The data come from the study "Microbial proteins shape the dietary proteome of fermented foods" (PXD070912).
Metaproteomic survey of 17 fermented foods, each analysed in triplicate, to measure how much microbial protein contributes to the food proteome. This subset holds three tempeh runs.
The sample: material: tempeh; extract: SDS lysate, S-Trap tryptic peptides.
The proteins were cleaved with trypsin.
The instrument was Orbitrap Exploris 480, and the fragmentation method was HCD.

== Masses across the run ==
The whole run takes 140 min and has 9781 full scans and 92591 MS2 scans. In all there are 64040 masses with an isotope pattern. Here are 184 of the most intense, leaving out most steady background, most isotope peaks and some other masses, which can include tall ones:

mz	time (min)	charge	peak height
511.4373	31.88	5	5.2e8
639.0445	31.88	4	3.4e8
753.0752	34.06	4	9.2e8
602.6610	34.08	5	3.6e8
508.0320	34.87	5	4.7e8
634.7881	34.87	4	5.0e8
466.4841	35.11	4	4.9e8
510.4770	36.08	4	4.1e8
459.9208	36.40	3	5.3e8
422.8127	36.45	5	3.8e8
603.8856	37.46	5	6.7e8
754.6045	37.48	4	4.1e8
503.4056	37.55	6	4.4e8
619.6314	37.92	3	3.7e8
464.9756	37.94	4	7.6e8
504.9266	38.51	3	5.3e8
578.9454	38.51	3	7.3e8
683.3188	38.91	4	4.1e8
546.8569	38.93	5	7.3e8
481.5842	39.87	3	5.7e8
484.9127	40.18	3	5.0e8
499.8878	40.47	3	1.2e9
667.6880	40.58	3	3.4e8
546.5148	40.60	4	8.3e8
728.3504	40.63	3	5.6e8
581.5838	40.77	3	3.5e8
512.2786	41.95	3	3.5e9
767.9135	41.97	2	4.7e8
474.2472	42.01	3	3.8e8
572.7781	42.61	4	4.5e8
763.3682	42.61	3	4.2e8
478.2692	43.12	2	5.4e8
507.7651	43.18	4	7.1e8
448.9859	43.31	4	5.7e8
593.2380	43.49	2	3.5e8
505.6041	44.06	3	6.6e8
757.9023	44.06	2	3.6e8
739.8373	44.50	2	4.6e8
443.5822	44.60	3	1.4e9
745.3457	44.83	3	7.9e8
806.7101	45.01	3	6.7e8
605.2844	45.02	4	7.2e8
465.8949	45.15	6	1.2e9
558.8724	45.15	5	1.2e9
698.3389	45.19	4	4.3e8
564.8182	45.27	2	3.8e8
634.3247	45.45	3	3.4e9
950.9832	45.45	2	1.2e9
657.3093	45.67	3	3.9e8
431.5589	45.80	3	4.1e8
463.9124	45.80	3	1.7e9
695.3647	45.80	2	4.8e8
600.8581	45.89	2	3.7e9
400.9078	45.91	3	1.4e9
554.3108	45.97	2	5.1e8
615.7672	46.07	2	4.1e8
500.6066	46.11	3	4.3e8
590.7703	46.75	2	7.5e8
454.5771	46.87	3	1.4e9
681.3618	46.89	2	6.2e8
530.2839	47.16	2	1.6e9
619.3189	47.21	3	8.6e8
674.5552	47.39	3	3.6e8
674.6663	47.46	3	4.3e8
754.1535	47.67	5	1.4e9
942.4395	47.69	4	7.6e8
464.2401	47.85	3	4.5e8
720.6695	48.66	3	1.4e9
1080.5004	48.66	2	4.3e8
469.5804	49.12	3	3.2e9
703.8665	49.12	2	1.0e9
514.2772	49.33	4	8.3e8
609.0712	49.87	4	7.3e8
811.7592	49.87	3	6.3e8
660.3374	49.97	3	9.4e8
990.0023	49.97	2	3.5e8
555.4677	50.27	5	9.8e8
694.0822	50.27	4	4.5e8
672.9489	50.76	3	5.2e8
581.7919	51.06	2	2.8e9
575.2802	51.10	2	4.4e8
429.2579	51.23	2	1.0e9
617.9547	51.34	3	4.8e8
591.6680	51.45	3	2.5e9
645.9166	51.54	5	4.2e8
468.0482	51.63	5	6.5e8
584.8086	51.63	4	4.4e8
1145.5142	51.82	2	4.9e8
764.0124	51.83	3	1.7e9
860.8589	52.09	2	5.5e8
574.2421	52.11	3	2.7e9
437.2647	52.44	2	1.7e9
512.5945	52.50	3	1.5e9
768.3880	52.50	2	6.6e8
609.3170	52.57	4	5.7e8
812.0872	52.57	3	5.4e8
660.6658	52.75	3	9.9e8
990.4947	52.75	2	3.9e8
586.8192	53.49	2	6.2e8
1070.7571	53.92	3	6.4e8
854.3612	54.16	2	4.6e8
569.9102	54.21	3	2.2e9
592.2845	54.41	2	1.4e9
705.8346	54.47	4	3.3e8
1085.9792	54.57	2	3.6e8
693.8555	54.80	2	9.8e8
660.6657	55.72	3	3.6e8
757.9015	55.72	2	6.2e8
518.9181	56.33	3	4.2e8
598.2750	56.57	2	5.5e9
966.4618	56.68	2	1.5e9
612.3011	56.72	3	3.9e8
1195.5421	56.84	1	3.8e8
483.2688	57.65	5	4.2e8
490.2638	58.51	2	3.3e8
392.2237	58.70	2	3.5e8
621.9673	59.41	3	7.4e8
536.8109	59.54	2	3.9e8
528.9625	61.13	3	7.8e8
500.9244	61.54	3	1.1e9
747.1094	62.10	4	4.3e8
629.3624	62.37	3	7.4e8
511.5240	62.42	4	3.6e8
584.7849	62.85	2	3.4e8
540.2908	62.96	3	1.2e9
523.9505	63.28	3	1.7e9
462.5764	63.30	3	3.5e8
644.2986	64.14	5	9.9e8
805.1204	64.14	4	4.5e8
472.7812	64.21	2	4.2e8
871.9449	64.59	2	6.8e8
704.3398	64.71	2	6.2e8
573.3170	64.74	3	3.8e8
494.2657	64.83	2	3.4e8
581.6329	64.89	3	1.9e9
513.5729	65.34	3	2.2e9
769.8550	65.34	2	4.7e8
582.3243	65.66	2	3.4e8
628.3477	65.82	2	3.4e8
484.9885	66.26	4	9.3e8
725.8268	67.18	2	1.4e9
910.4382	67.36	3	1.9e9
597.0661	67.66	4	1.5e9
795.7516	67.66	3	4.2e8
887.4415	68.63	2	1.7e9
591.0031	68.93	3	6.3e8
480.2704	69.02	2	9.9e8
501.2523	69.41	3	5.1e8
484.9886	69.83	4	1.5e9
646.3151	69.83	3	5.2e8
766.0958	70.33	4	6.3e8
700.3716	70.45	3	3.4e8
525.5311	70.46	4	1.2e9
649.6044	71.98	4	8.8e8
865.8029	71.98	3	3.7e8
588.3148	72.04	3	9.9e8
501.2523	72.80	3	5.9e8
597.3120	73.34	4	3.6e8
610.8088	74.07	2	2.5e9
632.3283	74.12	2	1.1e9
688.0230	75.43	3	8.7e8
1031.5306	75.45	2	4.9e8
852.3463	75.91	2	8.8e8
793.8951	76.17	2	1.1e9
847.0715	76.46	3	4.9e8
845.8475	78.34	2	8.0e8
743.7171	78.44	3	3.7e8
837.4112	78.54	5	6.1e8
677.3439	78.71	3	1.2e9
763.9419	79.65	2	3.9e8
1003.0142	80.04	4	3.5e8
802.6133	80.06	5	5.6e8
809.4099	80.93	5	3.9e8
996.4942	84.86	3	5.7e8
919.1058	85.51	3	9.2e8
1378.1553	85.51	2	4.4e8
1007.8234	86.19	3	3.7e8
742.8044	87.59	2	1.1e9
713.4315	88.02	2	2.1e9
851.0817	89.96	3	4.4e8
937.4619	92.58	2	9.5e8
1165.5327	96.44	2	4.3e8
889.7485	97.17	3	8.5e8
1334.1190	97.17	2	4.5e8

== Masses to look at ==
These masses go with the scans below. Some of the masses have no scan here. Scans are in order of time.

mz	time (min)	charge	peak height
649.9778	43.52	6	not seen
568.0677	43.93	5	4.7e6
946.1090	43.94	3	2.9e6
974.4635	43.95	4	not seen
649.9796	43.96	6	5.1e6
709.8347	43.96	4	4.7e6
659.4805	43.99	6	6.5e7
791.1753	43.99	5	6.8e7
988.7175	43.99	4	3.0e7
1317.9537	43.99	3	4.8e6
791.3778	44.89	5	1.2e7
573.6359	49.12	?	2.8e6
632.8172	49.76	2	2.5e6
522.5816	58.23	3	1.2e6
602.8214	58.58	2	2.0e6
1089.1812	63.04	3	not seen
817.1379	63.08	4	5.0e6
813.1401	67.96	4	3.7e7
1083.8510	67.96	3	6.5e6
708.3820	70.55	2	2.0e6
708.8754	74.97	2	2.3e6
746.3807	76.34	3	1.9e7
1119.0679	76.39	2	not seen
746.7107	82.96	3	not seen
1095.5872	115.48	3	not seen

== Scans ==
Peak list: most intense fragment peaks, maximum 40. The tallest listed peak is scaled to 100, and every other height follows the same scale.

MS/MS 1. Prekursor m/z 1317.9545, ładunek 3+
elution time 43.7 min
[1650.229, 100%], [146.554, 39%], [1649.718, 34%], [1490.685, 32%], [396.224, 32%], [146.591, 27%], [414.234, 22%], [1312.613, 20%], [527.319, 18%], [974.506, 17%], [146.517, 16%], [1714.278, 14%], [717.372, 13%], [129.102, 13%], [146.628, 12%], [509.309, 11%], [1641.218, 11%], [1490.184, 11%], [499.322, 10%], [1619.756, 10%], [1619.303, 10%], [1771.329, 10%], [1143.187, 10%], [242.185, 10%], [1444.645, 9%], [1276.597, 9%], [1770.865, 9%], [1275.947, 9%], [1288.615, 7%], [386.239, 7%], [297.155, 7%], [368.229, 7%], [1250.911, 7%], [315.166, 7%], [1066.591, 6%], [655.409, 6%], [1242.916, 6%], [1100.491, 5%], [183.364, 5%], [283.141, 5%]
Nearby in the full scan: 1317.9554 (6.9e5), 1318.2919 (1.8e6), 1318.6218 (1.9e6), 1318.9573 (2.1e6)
Assigned peaks:
  717.37 y6
  974.51 y8 +EK
  315.17 b4
  414.23 b5 +V
  527.32 b6 +I
  655.41 b7 +K
  129.10 y1-18
  297.16 b4-18
  396.22 b5-18
  509.31 b6-18
  386.24 a5
  499.32 a6
Suggested sequence: GGLSVIKPPTDEQQQRPQEEEEEEEDEKPQC(cam)KGK
P(correct): 60%
Alternatives: something unlisted [40%]

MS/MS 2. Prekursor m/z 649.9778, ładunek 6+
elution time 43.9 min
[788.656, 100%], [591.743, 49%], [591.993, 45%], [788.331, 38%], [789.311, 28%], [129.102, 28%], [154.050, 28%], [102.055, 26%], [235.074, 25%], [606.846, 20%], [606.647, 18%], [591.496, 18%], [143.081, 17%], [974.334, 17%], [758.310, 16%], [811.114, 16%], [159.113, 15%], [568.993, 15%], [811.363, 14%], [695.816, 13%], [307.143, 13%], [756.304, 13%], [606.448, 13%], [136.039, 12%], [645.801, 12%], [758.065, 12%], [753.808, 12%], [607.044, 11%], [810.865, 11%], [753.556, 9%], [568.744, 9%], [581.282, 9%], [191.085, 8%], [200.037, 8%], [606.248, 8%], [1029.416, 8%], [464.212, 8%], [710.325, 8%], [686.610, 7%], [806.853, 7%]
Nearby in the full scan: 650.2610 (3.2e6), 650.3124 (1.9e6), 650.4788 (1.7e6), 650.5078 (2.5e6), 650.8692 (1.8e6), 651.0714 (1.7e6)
Assigned peaks:
  581.28 y10^2
  645.80 y11^2 +E
  710.33 y12^2 +E
  129.10 y1-18
  102.06 imm. E
Suggested sequence: GGLSVIKPPTDEQQQRPQEEEEEEEDEKPQCKGK
P(correct): 60%
Alternatives: something unlisted [40%]

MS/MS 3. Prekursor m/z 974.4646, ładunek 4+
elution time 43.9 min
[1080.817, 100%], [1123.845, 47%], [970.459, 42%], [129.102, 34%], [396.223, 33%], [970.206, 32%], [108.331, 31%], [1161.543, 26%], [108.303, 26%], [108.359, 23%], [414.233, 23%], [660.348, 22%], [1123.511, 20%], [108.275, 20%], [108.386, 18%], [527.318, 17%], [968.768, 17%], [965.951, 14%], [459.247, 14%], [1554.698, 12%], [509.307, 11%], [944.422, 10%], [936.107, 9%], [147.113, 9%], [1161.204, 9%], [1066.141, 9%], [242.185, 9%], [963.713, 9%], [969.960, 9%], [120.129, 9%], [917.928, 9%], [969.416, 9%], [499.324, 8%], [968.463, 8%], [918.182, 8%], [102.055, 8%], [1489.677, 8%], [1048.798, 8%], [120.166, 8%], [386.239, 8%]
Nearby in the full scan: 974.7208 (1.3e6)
Assigned peaks:
  147.11 y1 +K
  660.35 y6
  459.25 y8^2 +EK
  1080.82 y27^3
  1123.51 y28^3 +K
  1161.20 y29^3 +I
  414.23 b5
  527.32 b6 +I
  1489.68 b26^2
  129.10 y1-18
  396.22 b5-18
  509.31 b6-18
  386.24 a5
  499.32 a6
  969.96 precursor-18^4
  970.21 precursor-17^4
  242.19 int(IK)
  102.06 imm. E
  970.46 precursor-17^4 13C
  1123.85 y28^3 13C
  1161.54 y29^3 13C
Suggested sequence: GGLSVIKPPTDEQQQRPQEEEEEEEDEKPQCKGK
P(correct): 60%
Alternatives: something unlisted [40%]

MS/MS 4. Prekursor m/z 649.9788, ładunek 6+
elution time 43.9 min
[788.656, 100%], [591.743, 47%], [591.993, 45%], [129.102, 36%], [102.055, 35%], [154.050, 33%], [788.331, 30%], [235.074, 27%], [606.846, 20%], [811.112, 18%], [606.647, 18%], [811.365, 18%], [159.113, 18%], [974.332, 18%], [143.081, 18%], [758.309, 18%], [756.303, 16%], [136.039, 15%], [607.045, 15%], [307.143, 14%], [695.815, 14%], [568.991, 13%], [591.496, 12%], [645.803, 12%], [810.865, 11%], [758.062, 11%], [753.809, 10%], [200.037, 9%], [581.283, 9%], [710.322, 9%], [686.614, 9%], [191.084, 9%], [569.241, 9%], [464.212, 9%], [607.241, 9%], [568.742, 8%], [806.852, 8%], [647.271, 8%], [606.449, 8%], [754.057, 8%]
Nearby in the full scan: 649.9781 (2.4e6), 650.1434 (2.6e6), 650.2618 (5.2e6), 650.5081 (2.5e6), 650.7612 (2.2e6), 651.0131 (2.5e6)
Assigned peaks:
  581.28 y10^2
  645.80 y11^2 +E
  710.32 y12^2 +E
  129.10 y1-18
  102.06 imm. E
Suggested sequence: GGLSVIKPPTDEQQQRPQEEEEEEEDEKPQCKGK
P(correct): 60%
Alternatives: something unlisted [40%]

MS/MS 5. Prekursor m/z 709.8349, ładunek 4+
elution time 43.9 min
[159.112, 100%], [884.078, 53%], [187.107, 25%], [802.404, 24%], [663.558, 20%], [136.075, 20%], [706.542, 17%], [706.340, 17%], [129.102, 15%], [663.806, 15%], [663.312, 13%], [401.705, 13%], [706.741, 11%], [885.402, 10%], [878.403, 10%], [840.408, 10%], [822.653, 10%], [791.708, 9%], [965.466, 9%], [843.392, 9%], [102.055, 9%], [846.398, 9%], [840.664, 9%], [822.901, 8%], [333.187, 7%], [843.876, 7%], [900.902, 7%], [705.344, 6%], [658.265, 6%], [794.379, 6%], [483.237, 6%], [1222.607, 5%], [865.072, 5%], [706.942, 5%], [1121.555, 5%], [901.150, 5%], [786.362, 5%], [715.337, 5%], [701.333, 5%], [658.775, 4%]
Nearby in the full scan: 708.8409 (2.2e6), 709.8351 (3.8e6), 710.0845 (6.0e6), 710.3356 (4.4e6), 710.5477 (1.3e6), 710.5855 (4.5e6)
Assigned peaks:
  333.19 y3 +TGR
  705.34 y6 +EKD
  802.40 y7 +P
  401.71 y7^2
  965.47 y8 +Y
  483.24 y8^2
  1121.56 y10 +GV
  1222.61 y11 +T
  794.38 y14^2 +HDI
  791.71 y21^3
  865.07 y23^3 +GY
  884.08 y24^3 +G
  663.31 y24^4
  187.11 b2 +SV
  159.11 a2
  102.06 imm. E
  136.08 imm. Y
  663.56 y24^4 13C
  663.81 y24^4 13C2
Suggested sequence: SVGGYNDDANKQHDITGVYPEKDTGR
P(correct): 90%

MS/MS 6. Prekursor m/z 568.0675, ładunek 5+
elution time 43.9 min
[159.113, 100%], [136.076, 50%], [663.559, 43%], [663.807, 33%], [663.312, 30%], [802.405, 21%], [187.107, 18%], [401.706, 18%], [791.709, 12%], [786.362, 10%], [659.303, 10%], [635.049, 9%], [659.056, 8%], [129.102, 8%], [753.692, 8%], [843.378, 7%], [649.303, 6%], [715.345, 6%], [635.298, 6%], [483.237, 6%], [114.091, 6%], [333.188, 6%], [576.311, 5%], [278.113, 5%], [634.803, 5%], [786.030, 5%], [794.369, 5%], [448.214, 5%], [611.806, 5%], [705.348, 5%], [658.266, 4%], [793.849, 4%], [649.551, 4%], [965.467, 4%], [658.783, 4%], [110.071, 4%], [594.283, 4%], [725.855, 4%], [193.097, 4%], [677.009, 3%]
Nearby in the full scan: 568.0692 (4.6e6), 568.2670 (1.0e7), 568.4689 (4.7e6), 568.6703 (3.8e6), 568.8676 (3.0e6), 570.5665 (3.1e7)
Same neutral mass as scan 5, in a different charge state and at about the same time. The peaks in common include that scan's b2, y3, y6, y7, y7^2, y8, y8^2 and y21^3.
Assigned peaks:
  333.19 y3 +TGR
  448.21 y4 +D
  576.31 y5 +K
  705.35 y6 +E
  802.41 y7 +P
  401.71 y7^2
  965.47 y8 +Y
  483.24 y8^2
  611.81 y11^2 +TGV
  725.86 y13^2 +DI
  677.01 y18^3
  715.35 y19^3 +D
  753.69 y20^3 +D
  791.71 y21^3 +N
  187.11 b2 +SV
  159.11 a2
  278.11 int(YN)
  110.07 imm. H
  136.08 imm. Y
Suggested sequence: SVGGYNDDANKQHDITGVYPEKDTGR
P(correct): 99%

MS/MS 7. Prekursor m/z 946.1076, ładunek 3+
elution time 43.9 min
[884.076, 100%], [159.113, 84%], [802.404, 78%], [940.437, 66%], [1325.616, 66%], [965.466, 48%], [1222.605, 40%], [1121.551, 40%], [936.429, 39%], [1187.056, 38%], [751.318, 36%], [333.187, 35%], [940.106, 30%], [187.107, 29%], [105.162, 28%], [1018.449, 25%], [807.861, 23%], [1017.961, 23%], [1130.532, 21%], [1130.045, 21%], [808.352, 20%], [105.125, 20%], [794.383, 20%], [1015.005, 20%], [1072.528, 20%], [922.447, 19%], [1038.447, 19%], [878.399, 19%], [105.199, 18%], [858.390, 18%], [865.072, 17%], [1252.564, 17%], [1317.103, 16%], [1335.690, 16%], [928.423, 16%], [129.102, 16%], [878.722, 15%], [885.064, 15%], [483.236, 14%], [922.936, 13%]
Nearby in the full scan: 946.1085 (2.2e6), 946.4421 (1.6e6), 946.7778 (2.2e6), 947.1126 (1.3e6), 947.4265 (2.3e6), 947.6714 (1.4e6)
The same neutral mass as scan 6, at another charge and at about the same time. Shared peaks include scan 6's b2, y3, y7, y8 and y8^2.
Assigned peaks:
  333.19 y3 +TGR
  802.40 y7
  965.47 y8 +Y
  483.24 y8^2
  1121.55 y10 +GV
  1222.61 y11 +T
  1335.69 y12 +I
  794.38 y14^2 +HD
  1015.01 y18^2
  1072.53 y19^2 +D
  1130.05 y20^2 +D
  1187.06 y21^2 +N
  865.07 y23^3 +GY
  1325.62 y24^2 +G
  884.08 y24^3
  187.11 b2 +SV
  751.32 b14^2
  807.86 b15^2 +I
  858.39 b16^2 +T
  936.43 b18^2 +GV
  1017.96 b19^2 +Y
  1252.56 b23^2
  1317.10 y24-17^2
  159.11 a2
  940.11 precursor-18^3
  940.44 precursor-17^3
Suggested sequence: SVGGYNDDANKQHDITGVYPEKDTGR
P(correct): 90%

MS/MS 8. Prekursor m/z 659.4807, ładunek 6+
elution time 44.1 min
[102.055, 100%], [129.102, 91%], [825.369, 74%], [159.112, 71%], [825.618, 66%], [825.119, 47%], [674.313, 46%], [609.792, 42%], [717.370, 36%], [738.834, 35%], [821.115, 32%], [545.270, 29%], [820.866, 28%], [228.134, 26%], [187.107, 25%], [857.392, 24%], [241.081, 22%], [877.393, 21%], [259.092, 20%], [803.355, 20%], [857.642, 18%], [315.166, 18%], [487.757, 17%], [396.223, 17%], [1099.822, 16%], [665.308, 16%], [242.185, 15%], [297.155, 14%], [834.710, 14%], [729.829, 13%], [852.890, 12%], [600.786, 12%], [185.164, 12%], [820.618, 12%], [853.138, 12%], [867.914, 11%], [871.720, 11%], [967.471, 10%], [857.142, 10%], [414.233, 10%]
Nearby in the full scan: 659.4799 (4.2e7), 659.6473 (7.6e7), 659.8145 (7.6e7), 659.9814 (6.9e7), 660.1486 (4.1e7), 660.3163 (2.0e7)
Assigned peaks:
  717.37 y6
  487.76 y8^2 +EK
  545.27 y9^2 +D
  609.79 y10^2 +E
  674.31 y11^2 +E
  738.83 y12^2 +E
  803.36 y13^2 +E
  834.71 y20^3
  877.39 y21^3 +Q
  1099.82 y27^3
  228.13 b3 +GGL
  315.17 b4 +S
  414.23 b5 +V
  129.10 y1-18
  187.11 y2-17
  600.79 y10-18^2
  665.31 y11-18^2
  729.83 y12-18^2
  297.16 b4-18
  396.22 b5-18
  102.06 imm. E
Suggested sequence: GGLSVIKPPTDEQQQRPQEEEEEEEDEKPQC(cam)KGK
P(correct): 90%

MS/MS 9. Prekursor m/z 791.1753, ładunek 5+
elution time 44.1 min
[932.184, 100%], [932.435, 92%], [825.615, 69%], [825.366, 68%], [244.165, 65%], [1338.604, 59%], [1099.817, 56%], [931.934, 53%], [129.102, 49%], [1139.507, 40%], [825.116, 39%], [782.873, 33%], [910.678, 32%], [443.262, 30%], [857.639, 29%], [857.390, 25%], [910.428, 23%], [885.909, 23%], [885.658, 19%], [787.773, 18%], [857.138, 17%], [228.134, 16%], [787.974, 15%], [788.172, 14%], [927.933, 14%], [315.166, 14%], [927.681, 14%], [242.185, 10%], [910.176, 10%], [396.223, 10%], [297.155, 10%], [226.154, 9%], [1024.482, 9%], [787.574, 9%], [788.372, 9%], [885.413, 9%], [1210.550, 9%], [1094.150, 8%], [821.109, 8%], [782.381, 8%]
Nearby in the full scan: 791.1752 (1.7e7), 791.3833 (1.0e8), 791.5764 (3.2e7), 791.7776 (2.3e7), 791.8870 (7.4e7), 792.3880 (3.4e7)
Same neutral mass as scan 8, at another charge and at about the same time. Shared peaks include scan 8's b3, b4 and y27^3.
Assigned peaks:
  1099.82 y27^3
  228.13 b3 +GGL
  315.17 b4 +S
  129.10 y1-18
  297.16 b4-18
  396.22 b5-18
  787.57 precursor-18^5
  787.77 precursor-17^5
  787.97 precursor-17^5 13C
  788.17 precursor-17^5 13C2
  788.37 precursor-17^5 13C3
Suggested sequence: GGLSVIKPPTDEQQQRPQEEEEEEEDEKPQC(cam)KGK
P(correct): 60%
Alternatives: something unlisted [40%]
Probable co-eluting peptide: NQRESYFVDAQPK, charge 2, m/z 791.38; its peaks: y2 244.17, y4 443.26, b8 1024.48, b9 1139.51, b10 1210.55, b11 1338.60

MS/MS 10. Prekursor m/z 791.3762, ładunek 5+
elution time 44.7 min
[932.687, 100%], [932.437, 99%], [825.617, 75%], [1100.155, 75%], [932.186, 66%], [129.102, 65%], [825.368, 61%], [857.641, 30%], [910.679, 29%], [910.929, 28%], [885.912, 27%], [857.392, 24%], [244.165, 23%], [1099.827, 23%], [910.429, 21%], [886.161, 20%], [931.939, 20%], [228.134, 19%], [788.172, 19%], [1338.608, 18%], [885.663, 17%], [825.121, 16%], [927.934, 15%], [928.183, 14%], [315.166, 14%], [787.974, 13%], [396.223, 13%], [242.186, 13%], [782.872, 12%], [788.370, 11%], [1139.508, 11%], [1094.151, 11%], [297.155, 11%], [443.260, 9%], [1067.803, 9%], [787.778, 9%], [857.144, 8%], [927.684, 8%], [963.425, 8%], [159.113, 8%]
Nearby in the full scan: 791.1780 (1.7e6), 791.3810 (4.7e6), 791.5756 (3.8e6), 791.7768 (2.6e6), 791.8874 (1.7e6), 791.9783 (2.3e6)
Assigned peaks:
  1099.83 y27^3
  228.13 b3 +GGL
  315.17 b4 +S
  129.10 y1-18
  297.16 b4-18
  396.22 b5-18
  787.78 precursor-17^5
  787.97 precursor-17^5 13C
  788.17 precursor-17^5 13C2
  788.37 precursor-17^5 13C3
  1100.16 y27^3 13C
Suggested sequence: GGLSVIKPPTDEQQQRPQEEEEEEEDEKPQC(cam)KGK via the M+1 peak
P(correct): 55%
Alternatives: something unlisted [45%]

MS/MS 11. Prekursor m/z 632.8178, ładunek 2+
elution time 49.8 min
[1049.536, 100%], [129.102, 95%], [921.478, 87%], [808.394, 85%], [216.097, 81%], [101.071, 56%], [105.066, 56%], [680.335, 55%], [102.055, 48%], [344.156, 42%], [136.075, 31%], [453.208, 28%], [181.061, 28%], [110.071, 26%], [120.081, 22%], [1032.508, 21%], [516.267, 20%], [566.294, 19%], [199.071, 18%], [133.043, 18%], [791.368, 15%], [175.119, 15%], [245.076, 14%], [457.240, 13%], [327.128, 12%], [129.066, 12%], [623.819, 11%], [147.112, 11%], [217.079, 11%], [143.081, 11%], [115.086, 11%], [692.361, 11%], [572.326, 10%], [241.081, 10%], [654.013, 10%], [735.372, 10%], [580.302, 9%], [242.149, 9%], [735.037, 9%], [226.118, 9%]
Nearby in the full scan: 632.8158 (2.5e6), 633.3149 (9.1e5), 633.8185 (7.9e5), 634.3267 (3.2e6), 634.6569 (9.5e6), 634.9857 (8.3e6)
Assigned peaks:
  453.21 y3 +RDY
  566.29 y4 +L
  680.34 y5 +N
  808.39 y6 +Q
  921.48 y7 +L
  1049.54 y8 +Q
  216.10 b2 +SQ
  344.16 b3 +Q
  457.24 b4 +L
  791.37 y6-17
  1032.51 y8-17
  516.27 y8-18^2
  199.07 b2-17
  327.13 b3-17
  242.15 int(QL)
  101.07 imm. Q
  136.08 imm. Y
Suggested sequence: SQQLQNLRDY
P(correct): 99%

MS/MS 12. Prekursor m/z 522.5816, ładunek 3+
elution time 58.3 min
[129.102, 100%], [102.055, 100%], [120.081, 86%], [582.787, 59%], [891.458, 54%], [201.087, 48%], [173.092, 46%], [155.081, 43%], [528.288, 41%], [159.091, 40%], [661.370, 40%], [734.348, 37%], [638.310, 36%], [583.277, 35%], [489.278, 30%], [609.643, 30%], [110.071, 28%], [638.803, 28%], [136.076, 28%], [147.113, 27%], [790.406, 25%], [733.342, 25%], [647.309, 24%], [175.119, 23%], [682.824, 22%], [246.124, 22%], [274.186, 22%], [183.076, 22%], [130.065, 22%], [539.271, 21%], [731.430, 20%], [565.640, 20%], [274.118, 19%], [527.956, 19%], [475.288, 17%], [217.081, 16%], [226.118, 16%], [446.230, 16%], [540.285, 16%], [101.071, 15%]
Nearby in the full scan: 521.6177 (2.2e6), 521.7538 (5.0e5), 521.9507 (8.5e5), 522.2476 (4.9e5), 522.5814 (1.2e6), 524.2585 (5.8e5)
Assigned peaks:
  147.11 y1 +K
  475.29 y4 +AKE
  661.37 y5 +W
  790.41 y6 +E
  891.46 y7 +T
  446.23 y7^2
  539.27 y8^2 +W
  582.79 y9^2 +S
  647.31 y10^2 +E
  682.82 y11^2 +A
  201.09 b2 +EA
  129.10 y1-18
  130.07 y2-17^2
  638.31 y10-18^2
  183.08 b2-18
  102.06 a1
  173.09 a2
  217.08 int(ES)
  246.12 int(SW-28)
  274.12 int(SW)
  159.09 imm. W
Suggested sequence: EAAESWTEWAKEK via the M+1 peak
P(correct): 99%

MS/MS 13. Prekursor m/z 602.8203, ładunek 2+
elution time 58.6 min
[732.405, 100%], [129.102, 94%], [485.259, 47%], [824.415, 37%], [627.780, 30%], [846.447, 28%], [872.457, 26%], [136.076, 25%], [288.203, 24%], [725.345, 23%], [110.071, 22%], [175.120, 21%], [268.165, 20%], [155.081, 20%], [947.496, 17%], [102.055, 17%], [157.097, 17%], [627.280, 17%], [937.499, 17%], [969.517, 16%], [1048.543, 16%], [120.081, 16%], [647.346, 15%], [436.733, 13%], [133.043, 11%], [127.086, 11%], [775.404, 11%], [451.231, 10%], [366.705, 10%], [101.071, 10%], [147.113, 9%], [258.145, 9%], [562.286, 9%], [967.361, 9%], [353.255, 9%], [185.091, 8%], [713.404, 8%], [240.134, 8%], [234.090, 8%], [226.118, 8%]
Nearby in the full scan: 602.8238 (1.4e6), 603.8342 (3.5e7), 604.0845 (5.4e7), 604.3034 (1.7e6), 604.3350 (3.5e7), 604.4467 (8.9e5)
Assigned peaks:
  175.12 y1 +R
  451.23 y3 +FE
  732.41 y6 +PAI
  366.71 y6^2
  846.45 y7 +N
  947.50 y8 +T
  1048.54 y9 +T
  157.10 b2 +GV
  258.15 b3 +T
  240.13 b3-18
  129.10 a2
  102.06 imm. E
  120.08 imm. F
Suggested sequence: GVTTNPAIFER
P(correct): 99%

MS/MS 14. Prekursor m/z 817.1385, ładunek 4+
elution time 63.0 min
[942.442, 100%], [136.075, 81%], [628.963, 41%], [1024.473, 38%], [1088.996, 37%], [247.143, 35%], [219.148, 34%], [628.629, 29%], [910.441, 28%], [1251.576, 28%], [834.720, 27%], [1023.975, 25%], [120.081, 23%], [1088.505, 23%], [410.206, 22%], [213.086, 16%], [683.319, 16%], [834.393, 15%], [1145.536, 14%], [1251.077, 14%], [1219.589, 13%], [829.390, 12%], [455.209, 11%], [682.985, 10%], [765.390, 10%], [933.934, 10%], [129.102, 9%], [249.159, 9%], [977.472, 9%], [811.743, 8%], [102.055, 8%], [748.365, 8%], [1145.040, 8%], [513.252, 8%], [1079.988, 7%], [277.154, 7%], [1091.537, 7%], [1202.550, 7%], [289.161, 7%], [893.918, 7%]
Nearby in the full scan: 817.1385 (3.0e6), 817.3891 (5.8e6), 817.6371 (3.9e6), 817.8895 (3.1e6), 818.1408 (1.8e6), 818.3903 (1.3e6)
Assigned peaks:
  289.16 y3 +GGR
  513.25 y5 +SH
  829.39 y14^2
  893.92 y15^2 +E
  942.44 y16^2 +P
  628.63 y16^3
  1023.98 y17^2 +Y
  682.99 y17^3
  1088.51 y18^2 +E
  1145.04 y19^2 +I
  1202.55 y20^2 +D
  1251.08 y21^2 +P
  834.39 y21^3
  247.14 b2 +VF
  410.21 b3 +Y
  765.39 b7
  977.47 b9 +PD
  1219.59 b11 +IE
  910.44 y16-64^2
  933.93 y16-17^2
  1079.99 y18-17^2
  748.37 b7-17
  219.15 a2
  213.09 int(PD)
  249.16 int(YL-28)
  277.15 int(YL)
  455.21 int(PDIE)
  102.06 imm. E
  120.08 imm. F
  136.08 imm. Y
  628.96 y16^3 13C
  683.32 y17^3 13C
  834.72 y21^3 13C
  1024.47 y17^2 13C
  1145.54 y19^2 13C
  1251.58 y21^2 13C
Suggested sequence: VFYLAGNPDIEYPETM(ox)QQQQQQKSHGGR
P(correct): 90%

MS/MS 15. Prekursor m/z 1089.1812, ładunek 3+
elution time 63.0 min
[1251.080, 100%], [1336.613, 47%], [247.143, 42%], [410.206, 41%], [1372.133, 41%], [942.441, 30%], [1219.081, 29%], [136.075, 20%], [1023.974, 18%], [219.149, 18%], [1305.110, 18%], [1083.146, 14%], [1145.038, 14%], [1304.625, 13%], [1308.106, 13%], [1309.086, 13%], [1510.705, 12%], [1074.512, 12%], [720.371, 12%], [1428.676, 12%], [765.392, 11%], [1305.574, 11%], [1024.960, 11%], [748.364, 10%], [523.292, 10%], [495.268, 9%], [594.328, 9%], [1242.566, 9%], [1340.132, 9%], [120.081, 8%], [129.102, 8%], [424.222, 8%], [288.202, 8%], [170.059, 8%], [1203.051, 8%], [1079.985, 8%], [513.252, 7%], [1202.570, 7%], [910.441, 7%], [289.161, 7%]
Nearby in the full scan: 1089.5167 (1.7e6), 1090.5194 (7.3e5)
Same neutral mass as scan 14, at another charge and at about the same time. The peaks in common include scan 14's b3, b7, y3, y5, y16^2, y17^2, y19^2 and y21^2.
Assigned peaks:
  289.16 y3 +GGR
  513.25 y5 +SH
  942.44 y16^2
  1023.97 y17^2 +Y
  1145.04 y19^2 +IE
  1251.08 y21^2 +PD
  1308.11 y22^2 +N
  1336.61 y23^2 +G
  1372.13 y24^2 +A
  1428.68 y25^2 +L
  247.14 b2 +VF
  410.21 b3 +Y
  523.29 b4 +L
  594.33 b5 +A
  765.39 b7 +GN
  910.44 y16-64^2
  1079.99 y18-17^2
  1219.08 y21-64^2
  1242.57 y21-17^2
  1340.13 y24-64^2
  748.36 b7-17
  219.15 a2
  424.22 int(FYL)
  120.08 imm. F
  136.08 imm. Y
Suggested sequence: VFYLAGNPDIEYPETM(ox)QQQQQQKSHGGR
P(correct): 90%

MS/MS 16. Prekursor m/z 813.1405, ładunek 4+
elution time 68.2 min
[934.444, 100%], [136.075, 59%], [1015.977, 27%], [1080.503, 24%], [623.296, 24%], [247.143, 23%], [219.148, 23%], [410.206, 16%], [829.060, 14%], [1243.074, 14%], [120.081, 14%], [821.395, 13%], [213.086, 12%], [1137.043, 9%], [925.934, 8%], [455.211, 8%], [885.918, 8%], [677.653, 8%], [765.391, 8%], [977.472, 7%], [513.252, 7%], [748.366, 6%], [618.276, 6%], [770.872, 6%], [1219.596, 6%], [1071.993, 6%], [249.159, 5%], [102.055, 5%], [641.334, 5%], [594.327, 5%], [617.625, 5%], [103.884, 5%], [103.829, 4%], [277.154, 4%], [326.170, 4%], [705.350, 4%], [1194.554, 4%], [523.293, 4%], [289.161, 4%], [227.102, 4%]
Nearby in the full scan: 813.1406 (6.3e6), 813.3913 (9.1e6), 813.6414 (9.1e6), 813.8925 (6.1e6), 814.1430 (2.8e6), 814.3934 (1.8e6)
Relative to scan 15, this peptide measures about 15.99 Da lighter. The peaks in common include scan 15's b2, b3, b4, b5, b7, y3 and y5. Shifted by that mass, divided by the ion's charge: that scan's y16^2 to 934.44, y17^2 to 1015.98, y19^2 to 1137.04, y21^2 to 1243.07.
Assigned peaks:
  289.16 y3 +GGR
  513.25 y5 +SH
  705.35 y12^2
  770.87 y13^2 +M
  821.40 y14^2 +T
  885.92 y15^2 +E
  934.44 y16^2 +P
  623.30 y16^3
  1015.98 y17^2 +Y
  677.65 y17^3
  1080.50 y18^2 +E
  1137.04 y19^2 +I
  1194.55 y20^2 +D
  1243.07 y21^2 +P
  829.06 y21^3
  247.14 b2 +VF
  410.21 b3 +Y
  523.29 b4 +L
  594.33 b5 +A
  765.39 b7 +GN
  977.47 b9 +PD
  1219.60 b11 +IE
  925.93 y16-17^2
  1071.99 y18-17^2
  748.37 b7-17
  219.15 a2
  213.09 int(PD)
  227.10 int(PE)
  249.16 int(YL-28)
  277.15 int(YL)
  326.17 int(PDI)
  455.21 int(PDIE)
  618.28 int(PDIEY)
  102.06 imm. E
  120.08 imm. F
  136.08 imm. Y
Suggested sequence: VFYLAGNPDIEYPETMQQQQQQKSHGGR
P(correct): 99%

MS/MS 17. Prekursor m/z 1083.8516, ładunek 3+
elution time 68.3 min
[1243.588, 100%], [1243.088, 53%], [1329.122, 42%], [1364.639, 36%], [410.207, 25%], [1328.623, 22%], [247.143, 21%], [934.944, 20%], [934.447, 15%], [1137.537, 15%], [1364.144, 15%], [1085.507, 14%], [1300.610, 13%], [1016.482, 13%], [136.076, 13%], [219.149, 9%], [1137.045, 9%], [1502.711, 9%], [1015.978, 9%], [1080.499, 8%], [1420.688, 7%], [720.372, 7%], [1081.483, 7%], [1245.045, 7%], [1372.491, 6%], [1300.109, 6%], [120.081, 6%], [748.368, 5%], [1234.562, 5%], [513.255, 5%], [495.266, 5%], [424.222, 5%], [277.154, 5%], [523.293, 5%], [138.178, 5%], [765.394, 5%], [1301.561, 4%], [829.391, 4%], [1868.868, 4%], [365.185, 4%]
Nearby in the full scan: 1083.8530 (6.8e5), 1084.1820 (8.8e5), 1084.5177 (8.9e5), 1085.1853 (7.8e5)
Same neutral mass as scan 16, at another charge and at about the same time. Recurring here: that scan's b4, b7, y5, y16^2, y17^2, y18^2, y19^2 and y21^2.
Assigned peaks:
  513.26 y5
  934.45 y16^2
  1015.98 y17^2 +Y
  1080.50 y18^2 +E
  1137.05 y19^2 +I
  1243.09 y21^2 +PD
  1300.11 y22^2 +N
  1328.62 y23^2 +G
  1364.14 y24^2 +A
  1420.69 y25^2 +L
  247.14 b2 +VF
  410.21 b3 +Y
  523.29 b4 +L
  765.39 b7 +AGN
  1234.56 y21-17^2
  748.37 b7-17
  1364.64 b12-18
  219.15 a2
  277.15 int(YL)
  424.22 int(FYL)
  495.27 int(FYLA)
  120.08 imm. F
  136.08 imm. Y
  934.94 y16^2 13C
  1016.48 y17^2 13C
  1137.54 y19^2 13C
  1243.59 y21^2 13C
  1300.61 y22^2 13C
  1329.12 y23^2 13C
Suggested sequence: VFYLAGNPDIEYPETMQQQQQQKSHGGR
P(correct): 90%

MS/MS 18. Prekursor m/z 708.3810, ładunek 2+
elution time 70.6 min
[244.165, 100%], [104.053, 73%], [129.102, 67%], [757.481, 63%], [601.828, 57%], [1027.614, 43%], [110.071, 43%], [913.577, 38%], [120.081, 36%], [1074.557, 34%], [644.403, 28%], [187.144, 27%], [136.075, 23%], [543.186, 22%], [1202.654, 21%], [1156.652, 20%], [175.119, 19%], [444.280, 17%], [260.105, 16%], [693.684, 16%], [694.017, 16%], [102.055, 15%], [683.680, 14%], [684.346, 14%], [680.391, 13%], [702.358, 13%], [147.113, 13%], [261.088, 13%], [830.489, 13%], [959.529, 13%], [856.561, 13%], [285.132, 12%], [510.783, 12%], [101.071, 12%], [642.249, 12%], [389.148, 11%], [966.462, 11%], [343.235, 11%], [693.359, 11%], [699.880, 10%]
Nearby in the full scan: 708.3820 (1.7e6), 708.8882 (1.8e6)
Assigned peaks:
  147.11 y1 +K
  244.17 y2 +P
  343.24 y3 +V
  444.28 y4 +T
  644.40 y6 +TV
  757.48 y7 +L
  856.56 y8 +V
  913.58 y9 +G
  1027.61 y10 +N
  1156.65 y11 +E
  260.11 b3 +AGM
  389.15 b4 +E
  129.10 y1-18
  543.19 b6-17
  642.25 b7-17
  101.07 a2
  261.09 int(ME)
  102.06 imm. E
  104.05 imm. M
Suggested sequence: AGMENGVLTVTVPK
P(correct): 99%

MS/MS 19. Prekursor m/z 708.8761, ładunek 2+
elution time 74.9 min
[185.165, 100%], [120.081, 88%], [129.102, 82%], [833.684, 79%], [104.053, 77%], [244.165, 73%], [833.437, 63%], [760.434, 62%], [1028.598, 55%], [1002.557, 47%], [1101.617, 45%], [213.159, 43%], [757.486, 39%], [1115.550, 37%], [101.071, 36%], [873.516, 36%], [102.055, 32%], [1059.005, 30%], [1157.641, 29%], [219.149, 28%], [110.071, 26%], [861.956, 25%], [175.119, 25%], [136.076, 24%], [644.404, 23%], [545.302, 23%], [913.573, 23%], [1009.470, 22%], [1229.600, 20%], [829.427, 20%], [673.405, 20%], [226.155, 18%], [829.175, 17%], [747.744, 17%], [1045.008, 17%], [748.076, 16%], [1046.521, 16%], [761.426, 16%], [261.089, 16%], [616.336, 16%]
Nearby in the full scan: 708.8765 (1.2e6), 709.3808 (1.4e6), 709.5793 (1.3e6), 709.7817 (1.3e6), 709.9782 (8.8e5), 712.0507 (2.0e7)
Against scan 18, the neutral mass is about 0.99 Da heavier. The peaks in common include that scan's y2, y6, y7 and y9. Shifted by that mass: scan 18's y10 to 1028.60, y11 to 1157.64.
Assigned peaks:
  244.17 y2 +PK
  644.40 y6
  757.49 y7 +L
  913.57 y9 +GV
  1028.60 y10 +N(deam)
  1157.64 y11 +E
  129.10 y1-18
  226.16 y2-18
  101.07 a2
  102.06 imm. E
  104.05 imm. M
Suggested sequence: AGMEN(deam)GVLTVTVPK
P(correct): 90%

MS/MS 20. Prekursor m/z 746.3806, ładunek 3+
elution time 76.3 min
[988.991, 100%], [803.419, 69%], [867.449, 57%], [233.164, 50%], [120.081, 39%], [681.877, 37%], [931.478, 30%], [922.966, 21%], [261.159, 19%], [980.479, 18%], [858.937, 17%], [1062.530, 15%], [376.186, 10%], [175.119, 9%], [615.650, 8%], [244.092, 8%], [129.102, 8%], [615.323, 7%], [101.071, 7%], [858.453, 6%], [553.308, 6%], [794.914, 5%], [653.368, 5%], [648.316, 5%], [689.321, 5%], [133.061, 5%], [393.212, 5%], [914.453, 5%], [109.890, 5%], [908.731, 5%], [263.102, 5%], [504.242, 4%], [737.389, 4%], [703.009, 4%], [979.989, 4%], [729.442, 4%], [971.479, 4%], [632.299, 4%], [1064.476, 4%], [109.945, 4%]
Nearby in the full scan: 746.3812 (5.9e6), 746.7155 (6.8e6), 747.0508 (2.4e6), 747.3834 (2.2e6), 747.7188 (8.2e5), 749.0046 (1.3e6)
Assigned peaks:
  175.12 y1 +R
  553.31 y9^2
  653.37 y11^2 +SI
  681.88 y12^2 +G
  803.42 y14^2 +NE
  867.45 y15^2 +Q
  931.48 y16^2 +Q
  988.99 y17^2 +D
  1062.53 y18^2 +F
  261.16 b2 +LF
  376.19 b3 +D
  504.24 b4 +Q
  632.30 b5 +Q
  737.39 y13-18^2
  858.94 y15-17^2
  922.97 y16-17^2
  979.99 y17-18^2
  980.48 y17-17^2
  233.16 a2
  244.09 int(DQ)
  263.10 int(FD)
  101.07 imm. Q
  120.08 imm. F
Suggested sequence: LFDQQNEGSIFAISREQVR
P(correct): 99%

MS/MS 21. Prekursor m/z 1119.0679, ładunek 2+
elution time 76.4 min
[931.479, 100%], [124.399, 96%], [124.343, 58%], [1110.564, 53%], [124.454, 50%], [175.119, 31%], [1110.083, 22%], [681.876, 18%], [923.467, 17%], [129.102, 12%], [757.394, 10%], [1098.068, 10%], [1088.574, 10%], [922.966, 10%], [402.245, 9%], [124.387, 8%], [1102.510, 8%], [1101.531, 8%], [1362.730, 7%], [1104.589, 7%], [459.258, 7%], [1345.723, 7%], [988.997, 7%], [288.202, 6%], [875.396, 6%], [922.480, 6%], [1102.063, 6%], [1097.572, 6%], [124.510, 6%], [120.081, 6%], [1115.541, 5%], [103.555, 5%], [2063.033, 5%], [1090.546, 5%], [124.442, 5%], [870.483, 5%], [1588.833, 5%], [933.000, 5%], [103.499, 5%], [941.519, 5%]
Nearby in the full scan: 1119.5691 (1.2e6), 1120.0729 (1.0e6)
Same neutral mass as scan 20, at another charge and at about the same time. The peaks in common include that scan's y1, y12^2, y16^2 and y17^2.
Assigned peaks:
  175.12 y1 +R
  402.25 y3 +QV
  1362.73 y12
  681.88 y12^2
  931.48 y16^2
  989.00 y17^2 +D
  875.40 b7
  2063.03 b18
  757.39 y6-17
  870.48 y7-17
  941.52 y8-17
  1088.57 y9-17
  1345.72 y12-17
  1588.83 y14-17
  922.48 y16-18^2
  922.97 y16-17^2
  1110.08 precursor-18^2
  1110.56 precursor-17^2
  120.08 imm. F
  923.47 y16-17^2 13C
Suggested sequence: LFDQQNEGSIFAISREQVR
P(correct): 90%

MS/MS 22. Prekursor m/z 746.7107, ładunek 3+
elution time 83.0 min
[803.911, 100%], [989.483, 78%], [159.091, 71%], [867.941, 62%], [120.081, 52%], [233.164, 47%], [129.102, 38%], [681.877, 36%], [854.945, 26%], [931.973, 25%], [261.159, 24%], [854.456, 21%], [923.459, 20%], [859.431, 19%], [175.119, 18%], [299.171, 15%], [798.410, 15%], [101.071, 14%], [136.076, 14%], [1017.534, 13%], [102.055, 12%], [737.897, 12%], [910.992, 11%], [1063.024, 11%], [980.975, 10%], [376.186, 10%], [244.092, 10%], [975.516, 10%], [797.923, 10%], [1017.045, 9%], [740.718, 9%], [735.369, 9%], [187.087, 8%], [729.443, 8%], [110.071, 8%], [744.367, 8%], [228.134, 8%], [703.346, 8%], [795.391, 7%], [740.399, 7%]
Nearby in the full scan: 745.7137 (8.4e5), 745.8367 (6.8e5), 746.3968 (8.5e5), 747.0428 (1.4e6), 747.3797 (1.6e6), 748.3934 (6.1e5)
Against scan 21, this peptide measures about 0.99 Da heavier. Shared peaks include that scan's y1 and y12^2. Moved by the same mass, divided by the ion's charge: scan 21's y16^2 to 931.97, y17^2 to 989.48.
Assigned peaks:
  175.12 y1 +R
  681.88 y12^2
  803.91 y14^2 +N(deam)E
  867.94 y15^2 +Q
  931.97 y16^2 +Q
  989.48 y17^2 +D
  1063.02 y18^2 +F
  261.16 b2 +LF
  376.19 b3 +D
  795.39 y14-17^2
  859.43 y15-17^2
  923.46 y16-17^2
  980.98 y17-17^2
  233.16 a2
  228.13 int(QV)
  244.09 int(DQ)
  101.07 imm. Q
  102.06 imm. E
  120.08 imm. F
Suggested sequence: LFDQQN(deam)EGSIFAISREQVR
P(correct): 85%
Alternatives: something unlisted [15%]

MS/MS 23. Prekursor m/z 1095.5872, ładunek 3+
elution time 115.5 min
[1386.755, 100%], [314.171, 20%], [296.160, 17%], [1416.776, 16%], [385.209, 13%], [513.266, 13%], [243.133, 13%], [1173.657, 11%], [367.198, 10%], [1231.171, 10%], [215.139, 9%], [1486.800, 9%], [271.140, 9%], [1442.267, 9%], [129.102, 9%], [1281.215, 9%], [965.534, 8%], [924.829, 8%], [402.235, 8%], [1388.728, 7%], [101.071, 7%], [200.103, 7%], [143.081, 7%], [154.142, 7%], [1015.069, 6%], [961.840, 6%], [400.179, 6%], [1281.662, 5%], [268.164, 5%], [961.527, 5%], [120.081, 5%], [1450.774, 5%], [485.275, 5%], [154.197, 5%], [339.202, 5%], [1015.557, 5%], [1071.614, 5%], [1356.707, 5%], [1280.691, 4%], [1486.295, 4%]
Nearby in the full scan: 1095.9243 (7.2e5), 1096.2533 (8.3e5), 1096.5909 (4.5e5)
Assigned peaks:
  1416.78 y13
  965.53 y19^2
  1015.07 y20^2 +V
  1071.61 y21^2 +L
  1173.66 y23^2 +GF
  1231.17 y24^2 +D
  1386.76 y27^2 +PDV
  1450.77 y28^2 +Q
  1486.30 y29^2 +A
  243.13 b2 +EL
  314.17 b3 +A
  385.21 b4 +A
  513.27 b5 +Q
  129.10 y1-18
  1442.27 y28-17^2
  296.16 b3-18
  367.20 b4-18
  215.14 a2
  485.28 a5
  143.08 int(AA)
  200.10 int(AQ)
  271.14 int(AAQ)
  101.07 imm. Q
  120.08 imm. F
  1486.80 y29^2 13C
Suggested sequence: ELAAQPDVDGFLVGGASLKPEFVDIINAATVK
P(correct): 90%

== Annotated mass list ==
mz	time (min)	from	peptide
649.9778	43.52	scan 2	GGLSVIKPPTDEQQQRPQEEEEEEEDEKPQCKGK (uncertain)
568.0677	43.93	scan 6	SVGGYNDDANKQHDITGVYPEKDTGR
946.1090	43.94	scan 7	SVGGYNDDANKQHDITGVYPEKDTGR
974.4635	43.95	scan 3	GGLSVIKPPTDEQQQRPQEEEEEEEDEKPQCKGK (uncertain)
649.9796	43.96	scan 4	GGLSVIKPPTDEQQQRPQEEEEEEEDEKPQCKGK (uncertain)
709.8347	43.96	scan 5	SVGGYNDDANKQHDITGVYPEKDTGR
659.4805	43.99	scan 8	GGLSVIKPPTDEQQQRPQEEEEEEEDEKPQC(cam)KGK
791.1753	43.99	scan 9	GGLSVIKPPTDEQQQRPQEEEEEEEDEKPQC(cam)KGK (uncertain)
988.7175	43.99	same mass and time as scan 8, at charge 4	GGLSVIKPPTDEQQQRPQEEEEEEEDEKPQC(cam)KGK
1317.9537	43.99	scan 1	GGLSVIKPPTDEQQQRPQEEEEEEEDEKPQC(cam)KGK (uncertain)
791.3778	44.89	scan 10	GGLSVIKPPTDEQQQRPQEEEEEEEDEKPQC(cam)KGK via the M+1 peak (uncertain)
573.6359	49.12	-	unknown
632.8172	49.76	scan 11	SQQLQNLRDY
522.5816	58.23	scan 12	EAAESWTEWAKEK via the M+1 peak
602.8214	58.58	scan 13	GVTTNPAIFER
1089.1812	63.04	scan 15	VFYLAGNPDIEYPETM(ox)QQQQQQKSHGGR
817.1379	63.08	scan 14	VFYLAGNPDIEYPETM(ox)QQQQQQKSHGGR
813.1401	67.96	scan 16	VFYLAGNPDIEYPETMQQQQQQKSHGGR
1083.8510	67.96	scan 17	VFYLAGNPDIEYPETMQQQQQQKSHGGR
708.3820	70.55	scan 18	AGMENGVLTVTVPK
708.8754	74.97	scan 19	AGMEN(deam)GVLTVTVPK
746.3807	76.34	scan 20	LFDQQNEGSIFAISREQVR
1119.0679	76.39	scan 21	LFDQQNEGSIFAISREQVR
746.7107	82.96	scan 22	LFDQQN(deam)EGSIFAISREQVR
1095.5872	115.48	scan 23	ELAAQPDVDGFLVGGASLKPEFVDIINAATVK